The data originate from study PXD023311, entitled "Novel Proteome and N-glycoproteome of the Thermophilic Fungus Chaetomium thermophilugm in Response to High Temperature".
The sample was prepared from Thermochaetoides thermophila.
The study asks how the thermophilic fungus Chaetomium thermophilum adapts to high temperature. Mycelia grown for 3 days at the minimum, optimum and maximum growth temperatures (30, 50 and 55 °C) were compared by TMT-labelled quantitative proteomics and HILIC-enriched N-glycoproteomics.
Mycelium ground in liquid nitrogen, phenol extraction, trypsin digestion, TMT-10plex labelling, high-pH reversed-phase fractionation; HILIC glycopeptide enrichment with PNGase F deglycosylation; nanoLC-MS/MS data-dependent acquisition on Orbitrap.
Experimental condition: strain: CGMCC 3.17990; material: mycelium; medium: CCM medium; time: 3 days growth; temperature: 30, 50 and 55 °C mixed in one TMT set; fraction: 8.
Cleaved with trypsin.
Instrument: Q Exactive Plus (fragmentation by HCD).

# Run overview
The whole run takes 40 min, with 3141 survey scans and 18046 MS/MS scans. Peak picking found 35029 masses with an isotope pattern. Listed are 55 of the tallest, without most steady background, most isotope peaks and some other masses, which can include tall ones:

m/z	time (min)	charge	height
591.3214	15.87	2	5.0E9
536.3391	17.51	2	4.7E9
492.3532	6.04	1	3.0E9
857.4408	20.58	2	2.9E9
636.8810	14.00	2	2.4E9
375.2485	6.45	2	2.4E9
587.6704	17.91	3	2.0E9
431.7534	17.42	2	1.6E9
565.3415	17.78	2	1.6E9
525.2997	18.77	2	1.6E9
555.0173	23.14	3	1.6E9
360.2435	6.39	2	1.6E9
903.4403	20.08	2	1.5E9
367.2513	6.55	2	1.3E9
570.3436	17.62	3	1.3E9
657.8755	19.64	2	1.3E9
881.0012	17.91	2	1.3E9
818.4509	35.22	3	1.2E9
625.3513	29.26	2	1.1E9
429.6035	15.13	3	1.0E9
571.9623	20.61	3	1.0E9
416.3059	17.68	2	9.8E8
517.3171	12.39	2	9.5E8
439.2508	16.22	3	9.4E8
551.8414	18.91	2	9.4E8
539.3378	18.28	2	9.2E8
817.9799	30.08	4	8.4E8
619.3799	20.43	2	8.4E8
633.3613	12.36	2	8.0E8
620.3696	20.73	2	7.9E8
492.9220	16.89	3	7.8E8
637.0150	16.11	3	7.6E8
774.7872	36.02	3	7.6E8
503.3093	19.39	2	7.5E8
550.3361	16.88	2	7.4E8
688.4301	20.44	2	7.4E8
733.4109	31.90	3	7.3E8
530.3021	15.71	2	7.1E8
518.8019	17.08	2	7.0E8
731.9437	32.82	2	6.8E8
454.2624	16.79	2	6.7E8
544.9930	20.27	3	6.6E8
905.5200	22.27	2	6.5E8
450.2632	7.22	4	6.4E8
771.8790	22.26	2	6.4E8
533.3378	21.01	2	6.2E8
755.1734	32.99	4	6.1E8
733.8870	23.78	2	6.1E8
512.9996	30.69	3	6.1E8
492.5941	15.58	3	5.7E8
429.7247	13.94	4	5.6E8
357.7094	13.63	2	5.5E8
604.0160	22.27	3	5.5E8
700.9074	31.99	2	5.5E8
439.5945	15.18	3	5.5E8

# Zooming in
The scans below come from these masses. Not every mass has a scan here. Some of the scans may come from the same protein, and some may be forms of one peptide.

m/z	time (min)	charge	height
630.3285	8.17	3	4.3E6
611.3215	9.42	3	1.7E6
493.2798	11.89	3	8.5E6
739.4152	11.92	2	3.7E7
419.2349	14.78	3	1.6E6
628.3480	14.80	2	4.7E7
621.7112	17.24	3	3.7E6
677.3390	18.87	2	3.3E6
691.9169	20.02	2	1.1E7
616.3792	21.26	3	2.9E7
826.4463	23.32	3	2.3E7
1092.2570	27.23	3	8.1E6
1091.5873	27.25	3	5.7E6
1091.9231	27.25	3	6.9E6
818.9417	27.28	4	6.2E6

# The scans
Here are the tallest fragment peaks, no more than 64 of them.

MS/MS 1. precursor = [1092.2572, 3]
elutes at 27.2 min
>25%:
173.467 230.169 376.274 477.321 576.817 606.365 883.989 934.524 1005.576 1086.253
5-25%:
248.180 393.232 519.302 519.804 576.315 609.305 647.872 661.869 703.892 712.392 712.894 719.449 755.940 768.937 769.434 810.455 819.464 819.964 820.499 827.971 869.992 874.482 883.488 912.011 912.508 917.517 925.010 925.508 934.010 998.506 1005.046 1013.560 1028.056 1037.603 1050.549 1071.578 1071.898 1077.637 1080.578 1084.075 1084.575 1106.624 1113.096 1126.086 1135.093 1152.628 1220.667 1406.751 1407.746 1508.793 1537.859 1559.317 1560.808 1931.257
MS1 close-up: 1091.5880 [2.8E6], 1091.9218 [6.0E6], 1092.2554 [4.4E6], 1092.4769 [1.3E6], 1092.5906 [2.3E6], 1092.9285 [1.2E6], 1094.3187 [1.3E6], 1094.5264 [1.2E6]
Candidate: [TMT6plex]-YTDK[TMT6plex]AN[Deamidated]GLTLTQTWNTANTLETK[TMT6plex] selected as M+2
How sure: very likely, 90%
Interpreted peaks:
376.274 → y1
477.321 → y2
606.365 → y3
719.449 → y4
820.499 → y5
1005.576 → y7
1106.624 → y8
1220.667 → y9
1406.751 → y10
393.232 → b1
609.305 → b3
1037.603 → b5
519.302 → b5++
1152.628 → b6
576.817 → b6++
661.869 → b8++
712.392 → b9++
768.937 → b10++
819.464 → b11++
883.488 → b12++
934.010 → b13++
1084.075 → b15++
917.517 → y6-NH3
810.455 → b11-H2O++
874.482 → b12-H2O++
925.010 → b13-H2O++
1126.086 → b16-NH3++
230.169 → cleaved tag
519.804 → b5++ 13C
712.894 → b9++ 13C
769.434 → b10++ 13C
819.964 → b11++ 13C
883.989 → b12++ 13C
925.508 → b13-H2O++ 13C
1084.575 → b15++ 13C
1407.746 → y10 13C

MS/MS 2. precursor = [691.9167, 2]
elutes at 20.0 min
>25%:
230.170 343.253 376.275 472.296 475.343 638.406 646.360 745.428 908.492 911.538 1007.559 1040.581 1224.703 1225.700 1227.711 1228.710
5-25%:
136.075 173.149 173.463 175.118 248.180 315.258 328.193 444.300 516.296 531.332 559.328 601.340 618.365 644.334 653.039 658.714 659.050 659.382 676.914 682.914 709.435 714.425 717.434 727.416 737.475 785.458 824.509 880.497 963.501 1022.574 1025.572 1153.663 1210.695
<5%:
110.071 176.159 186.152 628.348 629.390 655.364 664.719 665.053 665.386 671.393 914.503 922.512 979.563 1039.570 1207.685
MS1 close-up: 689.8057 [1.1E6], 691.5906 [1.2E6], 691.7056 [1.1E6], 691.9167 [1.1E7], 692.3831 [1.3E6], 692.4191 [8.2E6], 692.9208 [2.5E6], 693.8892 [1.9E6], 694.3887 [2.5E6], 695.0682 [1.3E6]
Candidate: [TMT6plex]-LESSVYVK[TMT6plex]
How sure: near certain, 99%
Interpreted peaks:
376.275 → y1
475.343 → y2
638.406 → y3
737.475 → y4
824.509 → y5
911.538 → y6
1040.581 → y7
343.253 → b1
472.296 → b2
559.328 → b3
646.360 → b4
745.428 → b5
908.492 → b6
1007.559 → b7
1022.574 → y7-H2O
628.348 → b4-H2O
727.416 → b5-H2O
315.258 → a1
444.300 → a2
531.332 → a3
618.365 → a4
717.434 → a5
880.497 → a6
979.563 → a7
682.914 → prec-H2O++
136.075 → imm. Y
230.170 → cleaved tag

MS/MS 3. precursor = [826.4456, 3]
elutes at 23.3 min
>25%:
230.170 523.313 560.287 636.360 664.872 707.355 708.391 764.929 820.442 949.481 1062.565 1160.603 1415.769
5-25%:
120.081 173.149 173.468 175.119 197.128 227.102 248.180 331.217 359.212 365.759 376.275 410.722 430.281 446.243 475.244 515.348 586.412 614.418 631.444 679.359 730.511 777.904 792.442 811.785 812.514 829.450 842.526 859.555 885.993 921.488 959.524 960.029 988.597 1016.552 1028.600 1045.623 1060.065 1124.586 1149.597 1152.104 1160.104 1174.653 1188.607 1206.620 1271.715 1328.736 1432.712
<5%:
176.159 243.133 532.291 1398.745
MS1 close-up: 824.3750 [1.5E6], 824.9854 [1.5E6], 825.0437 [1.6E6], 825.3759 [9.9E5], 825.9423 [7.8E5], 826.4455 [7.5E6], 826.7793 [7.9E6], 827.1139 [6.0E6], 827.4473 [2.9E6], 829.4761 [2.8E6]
Candidate: [TMT6plex]-ESNFLEISGPEGEEVVK[TMT6plex]R
How sure: near certain, 99%
Interpreted peaks:
175.119 → y1
631.444 → y3
730.511 → y4
365.759 → y4++
859.555 → y5
430.281 → y5++
988.597 → y6
1045.623 → y7
523.313 → y7++
1174.653 → y8
1271.715 → y9
636.360 → y9++
1328.736 → y10
664.872 → y10++
1415.769 → y11
708.391 → y11++
764.929 → y12++
829.450 → y13++
885.993 → y14++
959.524 → y15++
1016.552 → y16++
1060.065 → y17++
359.212 → b1
446.243 → b2
560.287 → b3
707.355 → b4
820.442 → b5
949.481 → b6
1062.565 → b7
1149.597 → b8
1206.620 → b9
1432.712 → b11
1152.104 → b17++
515.348 → y2-NH3
614.418 → y3-NH3
842.526 → y5-NH3
1028.600 → y7-NH3
1398.745 → y11-NH3
1188.607 → b9-H2O
331.217 → a1
532.291 → a3
679.359 → a4
792.442 → a5
921.488 → a6
227.102 → int PE
243.133 → int LE
120.081 → imm. F
230.170 → cleaved tag
960.029 → y15++ 13C

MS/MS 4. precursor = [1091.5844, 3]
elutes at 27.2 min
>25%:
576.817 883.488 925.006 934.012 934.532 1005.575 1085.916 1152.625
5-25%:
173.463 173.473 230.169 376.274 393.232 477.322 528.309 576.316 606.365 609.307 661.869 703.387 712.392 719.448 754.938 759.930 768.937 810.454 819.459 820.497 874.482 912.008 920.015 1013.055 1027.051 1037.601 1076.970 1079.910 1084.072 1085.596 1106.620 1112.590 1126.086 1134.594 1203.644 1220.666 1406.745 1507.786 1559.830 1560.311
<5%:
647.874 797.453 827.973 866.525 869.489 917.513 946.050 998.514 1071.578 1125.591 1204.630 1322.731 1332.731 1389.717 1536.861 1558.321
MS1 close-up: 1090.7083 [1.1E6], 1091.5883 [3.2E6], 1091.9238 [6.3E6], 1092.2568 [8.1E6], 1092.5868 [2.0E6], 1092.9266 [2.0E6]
Candidate: [TMT6plex]-YTDK[TMT6plex]AN[Deamidated]GLTLTQTWNTANTLETK[TMT6plex]
How sure: near certain, 99%
Interpreted peaks:
376.274 → y1
477.322 → y2
606.365 → y3
719.448 → y4
820.497 → y5
934.532 → y6
1005.575 → y7
1106.620 → y8
1220.666 → y9
1406.745 → y10
1507.786 → y11
1332.731 → y20++
393.232 → b1
609.307 → b3
1037.601 → b5
1152.625 → b6
576.817 → b6++
1322.731 → b8
661.869 → b8++
712.392 → b9++
1536.861 → b10
768.937 → b10++
819.459 → b11++
883.488 → b12++
934.012 → b13++
1027.051 → b14++
1084.072 → b15++
1134.594 → b16++
917.513 → y6-NH3
1203.644 → y9-NH3
1389.717 → y10-NH3
703.387 → b9-H2O++
759.930 → b10-H2O++
810.454 → b11-H2O++
874.482 → b12-H2O++
925.006 → b13-H2O++
1125.591 → b16-H2O++
1126.086 → b16-NH3++
1085.916 → prec-NH3+++
230.169 → cleaved tag

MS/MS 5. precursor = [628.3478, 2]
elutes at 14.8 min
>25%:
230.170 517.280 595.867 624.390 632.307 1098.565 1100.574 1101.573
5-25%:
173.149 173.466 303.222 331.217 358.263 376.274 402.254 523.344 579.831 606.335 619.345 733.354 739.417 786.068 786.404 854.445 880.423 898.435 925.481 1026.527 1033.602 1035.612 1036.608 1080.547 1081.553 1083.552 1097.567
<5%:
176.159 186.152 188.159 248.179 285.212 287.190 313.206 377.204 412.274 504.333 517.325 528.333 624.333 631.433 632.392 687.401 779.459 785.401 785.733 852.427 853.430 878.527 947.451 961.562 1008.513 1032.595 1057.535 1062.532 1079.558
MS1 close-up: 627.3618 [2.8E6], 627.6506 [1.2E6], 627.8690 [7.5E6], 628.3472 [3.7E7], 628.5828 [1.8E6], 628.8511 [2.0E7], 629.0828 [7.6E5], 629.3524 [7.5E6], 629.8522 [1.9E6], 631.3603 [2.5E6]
Candidate: [TMT6plex]-TADDTFK[TMT6plex]
How sure: near certain, 99%
Interpreted peaks:
376.274 → y1
523.344 → y2
624.390 → y3
739.417 → y4
854.445 → y5
925.481 → y6
331.217 → b1
402.254 → b2
517.280 → b3
632.307 → b4
733.354 → b5
880.423 → b6
358.263 → y1-H2O
303.222 → a1
852.427 → a6
619.345 → prec-H2O++
230.170 → cleaved tag

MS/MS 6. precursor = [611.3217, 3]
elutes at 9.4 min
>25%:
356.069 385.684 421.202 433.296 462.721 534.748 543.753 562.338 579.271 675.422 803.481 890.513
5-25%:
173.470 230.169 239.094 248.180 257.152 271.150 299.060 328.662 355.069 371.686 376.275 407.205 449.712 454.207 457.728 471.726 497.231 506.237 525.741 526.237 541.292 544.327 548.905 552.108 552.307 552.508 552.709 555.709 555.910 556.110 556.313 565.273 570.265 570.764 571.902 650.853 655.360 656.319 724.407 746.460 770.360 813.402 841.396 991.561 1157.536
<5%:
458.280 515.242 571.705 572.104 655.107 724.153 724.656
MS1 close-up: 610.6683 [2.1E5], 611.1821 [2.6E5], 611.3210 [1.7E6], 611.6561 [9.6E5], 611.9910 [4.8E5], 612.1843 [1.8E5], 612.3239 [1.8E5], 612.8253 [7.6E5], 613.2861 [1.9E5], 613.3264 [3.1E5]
Candidate: [TMT6plex]-SSHDNATSGAIEGK[TMT6plex]
How sure: near certain, 99%
Interpreted peaks:
376.275 → y1
433.296 → y2
562.338 → y3
675.422 → y4
746.460 → y5
803.481 → y6
890.513 → y7
991.561 → y8
541.292 → b3
271.150 → b3++
656.319 → b4
328.662 → b4++
770.360 → b5
385.684 → b5++
841.396 → b6
421.202 → b6++
471.726 → b7++
515.242 → b8++
543.753 → b9++
1157.536 → b10
579.271 → b10++
544.327 → y3-H2O
462.721 → b7-H2O++
506.237 → b8-H2O++
534.748 → b9-H2O++
570.265 → b10-H2O++
813.402 → a6
230.169 → cleaved tag
570.764 → b10-H2O++ 13C

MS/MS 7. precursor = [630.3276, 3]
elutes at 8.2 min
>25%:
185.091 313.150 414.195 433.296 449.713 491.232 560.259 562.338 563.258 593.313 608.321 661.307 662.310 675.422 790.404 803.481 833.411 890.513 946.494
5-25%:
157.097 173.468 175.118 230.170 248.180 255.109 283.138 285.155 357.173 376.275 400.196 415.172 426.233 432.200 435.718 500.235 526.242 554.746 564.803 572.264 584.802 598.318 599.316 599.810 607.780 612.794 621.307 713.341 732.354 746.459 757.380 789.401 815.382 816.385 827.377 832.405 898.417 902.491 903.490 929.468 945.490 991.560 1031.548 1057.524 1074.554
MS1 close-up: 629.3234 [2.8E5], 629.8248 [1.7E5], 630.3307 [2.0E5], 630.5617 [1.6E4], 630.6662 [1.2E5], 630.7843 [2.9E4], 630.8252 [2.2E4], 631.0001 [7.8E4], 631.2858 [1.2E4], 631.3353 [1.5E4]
Compared with scan 6, this peptide measures about 57.02 Da heavier. The peaks in common include that scan's y1, y2, y3, y4, y5, y6, y7 and y8. Shifted by that mass, divided by the ion's charge: that scan's b3 to 598.318, b4 to 713.341, b4++ to 357.173, b5 to 827.377, b5++ to 414.195.
Candidate: [TMT6plex]-SSH[Carbamidomethyl]DNATSGAIEGK[TMT6plex]
How sure: likely, 70%
Not ruled out: anything else (long shot, 30%)
Interpreted peaks:
376.275 → y1
433.296 → y2
562.338 → y3
675.422 → y4
746.459 → y5
803.481 → y6
890.513 → y7
991.560 → y8
598.318 → b3
713.341 → b4
357.173 → b4++
827.377 → b5
414.195 → b5++
898.417 → b6
449.713 → b6++
500.235 → b7++
572.264 → b9++
607.780 → b10++
491.232 → b7-H2O++
563.258 → b9-H2O++
230.170 → cleaved tag

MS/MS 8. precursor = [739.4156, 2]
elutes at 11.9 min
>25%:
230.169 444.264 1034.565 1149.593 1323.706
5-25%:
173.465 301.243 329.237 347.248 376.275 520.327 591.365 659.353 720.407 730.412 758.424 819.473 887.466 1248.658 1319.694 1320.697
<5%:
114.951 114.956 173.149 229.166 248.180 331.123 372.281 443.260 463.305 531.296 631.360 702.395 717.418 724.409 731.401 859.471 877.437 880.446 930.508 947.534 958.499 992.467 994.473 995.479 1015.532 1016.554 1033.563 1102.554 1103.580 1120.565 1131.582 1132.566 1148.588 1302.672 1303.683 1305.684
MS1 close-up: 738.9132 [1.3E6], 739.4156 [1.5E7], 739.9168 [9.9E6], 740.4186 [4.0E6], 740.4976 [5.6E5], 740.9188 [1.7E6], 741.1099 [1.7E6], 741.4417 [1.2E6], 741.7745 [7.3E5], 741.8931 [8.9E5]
Candidate: [TMT6plex]-VN[Deamidated]SQVEAGSK[TMT6plex]
How sure: near certain, 99%
Interpreted peaks:
376.275 → y1
463.305 → y2
520.327 → y3
591.365 → y4
720.407 → y5
819.473 → y6
947.534 → y7
1034.565 → y8
1149.593 → y9
329.237 → b1
444.264 → b2
531.296 → b3
659.353 → b4
758.424 → b5
887.466 → b6
958.499 → b7
1015.532 → b8
1102.554 → b9
702.395 → y5-H2O
930.508 → y7-NH3
1016.554 → y8-H2O
1131.582 → y9-H2O
1132.566 → y9-NH3
301.243 → a1
631.360 → a4
859.471 → a6
730.412 → prec-H2O++
331.123 → int N[Deamidated]SQ
230.169 → cleaved tag

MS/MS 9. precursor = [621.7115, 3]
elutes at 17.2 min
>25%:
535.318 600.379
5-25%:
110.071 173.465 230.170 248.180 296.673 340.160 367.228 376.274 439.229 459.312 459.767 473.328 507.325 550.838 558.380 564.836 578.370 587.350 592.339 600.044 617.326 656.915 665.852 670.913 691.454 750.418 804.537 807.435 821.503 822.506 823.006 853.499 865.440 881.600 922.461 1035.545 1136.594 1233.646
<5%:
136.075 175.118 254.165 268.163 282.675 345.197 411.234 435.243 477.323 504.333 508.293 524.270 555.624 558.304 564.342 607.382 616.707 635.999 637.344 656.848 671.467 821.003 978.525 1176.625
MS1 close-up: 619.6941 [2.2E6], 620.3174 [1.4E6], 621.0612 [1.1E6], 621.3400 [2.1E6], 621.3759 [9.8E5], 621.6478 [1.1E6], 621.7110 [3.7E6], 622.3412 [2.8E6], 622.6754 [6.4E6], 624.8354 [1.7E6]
Candidate: [TMT6plex]-DSK[TMT6plex]EPLIVM[Oxidation]K[TMT6plex]
How sure: very likely, 90%
Interpreted peaks:
376.274 → y1
345.197 → b1
459.767 → b4++
508.293 → b5++
564.836 → b6++
670.913 → b8++
459.312 → y2-CH4SO
558.380 → y3-CH4SO
671.467 → y4-CH4SO
881.600 → y6-CH4SO
600.379 → prec-CH4SO+++
230.170 → cleaved tag

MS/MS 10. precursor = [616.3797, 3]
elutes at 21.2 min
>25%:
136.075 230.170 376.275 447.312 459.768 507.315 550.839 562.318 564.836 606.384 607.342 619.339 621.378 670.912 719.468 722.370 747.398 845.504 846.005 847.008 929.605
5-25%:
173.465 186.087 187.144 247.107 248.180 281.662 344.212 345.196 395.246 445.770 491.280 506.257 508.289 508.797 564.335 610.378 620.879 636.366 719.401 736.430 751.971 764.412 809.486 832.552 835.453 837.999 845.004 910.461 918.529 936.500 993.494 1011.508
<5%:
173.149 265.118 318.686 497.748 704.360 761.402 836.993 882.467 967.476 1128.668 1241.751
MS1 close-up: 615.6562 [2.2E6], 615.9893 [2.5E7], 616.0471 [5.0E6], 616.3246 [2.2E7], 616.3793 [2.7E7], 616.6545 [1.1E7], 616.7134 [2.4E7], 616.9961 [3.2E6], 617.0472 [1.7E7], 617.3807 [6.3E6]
Against scan 9, the neutral mass is about 16.00 Da lighter. Recurring here: scan 9's b1, b4++, b5++, b6++, b8++ and y1.
Candidate: [TMT6plex]-DSK[TMT6plex]EPLIVMK[TMT6plex]
How sure: near certain, 99%
Interpreted peaks:
376.275 → y1
507.315 → y2
606.384 → y3
719.468 → y4
832.552 → y5
929.605 → y6
751.971 → y9++
345.196 → b1
395.246 → b3++
918.529 → b4
459.768 → b4++
508.289 → b5++
1128.668 → b6
564.836 → b6++
1241.751 → b7
621.378 → b7++
670.912 → b8++
736.430 → b9++
610.378 → prec-H2O+++
230.170 → cleaved tag
Likely interfering peptide: [TMT6plex]-NFAGQYTIDC[Carbamidomethyl]AK[TMT6plex] (3+), giving y2 447.312, b2 491.280, b3 562.318, y3 607.342, b4 619.339, y4 722.370, b5 747.398, y5 835.453, b6 910.461, y6 936.500, b7 1011.508

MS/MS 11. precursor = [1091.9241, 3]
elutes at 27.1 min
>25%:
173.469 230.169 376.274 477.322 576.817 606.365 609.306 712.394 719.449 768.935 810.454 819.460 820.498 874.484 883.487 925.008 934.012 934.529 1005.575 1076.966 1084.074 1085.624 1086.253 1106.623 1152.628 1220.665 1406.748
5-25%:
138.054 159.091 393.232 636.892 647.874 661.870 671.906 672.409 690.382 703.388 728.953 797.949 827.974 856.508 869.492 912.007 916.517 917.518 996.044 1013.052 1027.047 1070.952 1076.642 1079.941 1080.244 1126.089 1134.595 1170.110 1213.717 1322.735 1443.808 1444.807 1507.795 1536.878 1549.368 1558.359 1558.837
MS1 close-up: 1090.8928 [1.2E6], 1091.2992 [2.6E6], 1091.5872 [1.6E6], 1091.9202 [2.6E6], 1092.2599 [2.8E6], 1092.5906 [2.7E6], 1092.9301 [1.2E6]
Candidate: [TMT6plex]-YTDK[TMT6plex]AN[Deamidated]GLTLTQTWNTANTLETK[TMT6plex] selected as M+1
How sure: very likely, 90%
Interpreted peaks:
376.274 → y1
477.322 → y2
606.365 → y3
719.449 → y4
820.498 → y5
934.529 → y6
1005.575 → y7
1106.623 → y8
1220.665 → y9
1406.748 → y10
1507.795 → y11
393.232 → b1
609.306 → b3
1152.628 → b6
576.817 → b6++
1322.735 → b8
661.870 → b8++
712.394 → b9++
768.935 → b10++
819.460 → b11++
883.487 → b12++
934.012 → b13++
1027.047 → b14++
1084.074 → b15++
1134.595 → b16++
1170.110 → b17++
917.518 → y6-NH3
703.388 → b9-H2O++
810.454 → b11-H2O++
874.484 → b12-H2O++
925.008 → b13-H2O++
1126.089 → b16-NH3++
159.091 → imm. W
230.169 → cleaved tag

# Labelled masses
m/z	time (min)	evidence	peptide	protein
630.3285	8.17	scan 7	[TMT6plex]-SSH[Carbamidomethyl]DNATSGAIEGK[TMT6plex] (uncertain)	Mitochondrial outer membrane protein porin (G0SEB1), if the peptide is right
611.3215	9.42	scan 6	[TMT6plex]-SSHDNATSGAIEGK[TMT6plex]	Mitochondrial outer membrane protein porin (G0SEB1)
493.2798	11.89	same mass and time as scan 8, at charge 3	[TMT6plex]-VN[Deamidated]SQVEAGSK[TMT6plex]	Mitochondrial outer membrane protein porin (G0SEB1)
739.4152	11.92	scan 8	[TMT6plex]-VN[Deamidated]SQVEAGSK[TMT6plex]	Mitochondrial outer membrane protein porin (G0SEB1)
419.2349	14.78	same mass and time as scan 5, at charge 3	[TMT6plex]-TADDTFK[TMT6plex]	Uncharacterized protein (G0S574)
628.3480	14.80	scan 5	[TMT6plex]-TADDTFK[TMT6plex]	Uncharacterized protein (G0S574)
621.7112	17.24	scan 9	[TMT6plex]-DSK[TMT6plex]EPLIVM[Oxidation]K[TMT6plex]	Uncharacterized protein (G0S574)
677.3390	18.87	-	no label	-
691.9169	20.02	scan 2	[TMT6plex]-LESSVYVK[TMT6plex]	Uncharacterized protein (G0S574)
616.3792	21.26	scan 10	[TMT6plex]-DSK[TMT6plex]EPLIVMK[TMT6plex]	Uncharacterized protein (G0S574)
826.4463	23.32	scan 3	[TMT6plex]-ESNFLEISGPEGEEVVK[TMT6plex]R	Uncharacterized protein (G0S574)
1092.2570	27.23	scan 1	[TMT6plex]-YTDK[TMT6plex]AN[Deamidated]GLTLTQTWNTANTLETK[TMT6plex] selected as M+2	Mitochondrial outer membrane protein porin (G0SEB1)
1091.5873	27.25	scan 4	[TMT6plex]-YTDK[TMT6plex]AN[Deamidated]GLTLTQTWNTANTLETK[TMT6plex]	Mitochondrial outer membrane protein porin (G0SEB1)
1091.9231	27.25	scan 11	[TMT6plex]-YTDK[TMT6plex]AN[Deamidated]GLTLTQTWNTANTLETK[TMT6plex] selected as M+1	Mitochondrial outer membrane protein porin (G0SEB1)
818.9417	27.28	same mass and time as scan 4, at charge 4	[TMT6plex]-YTDK[TMT6plex]AN[Deamidated]GLTLTQTWNTANTLETK[TMT6plex]	Mitochondrial outer membrane protein porin (G0SEB1)

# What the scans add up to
- Scans 1, 4, 6, 8 and 11: 3 peptides of Mitochondrial outer membrane protein porin (CTHT_0063120, G0SEB1, Chaetomium thermophilum). These scans cover residues 47-83 and 197-206 of its 283 residues. Scan 7 may belong here too.
- Scans 2, 3, 5, 9 and 10: 4 peptides of Uncharacterized protein (CTHT_0032500, G0S574, Chaetomium thermophilum). These scans cover residues 146-163, 178-185, 216-222 and 249-258 of its 408 residues.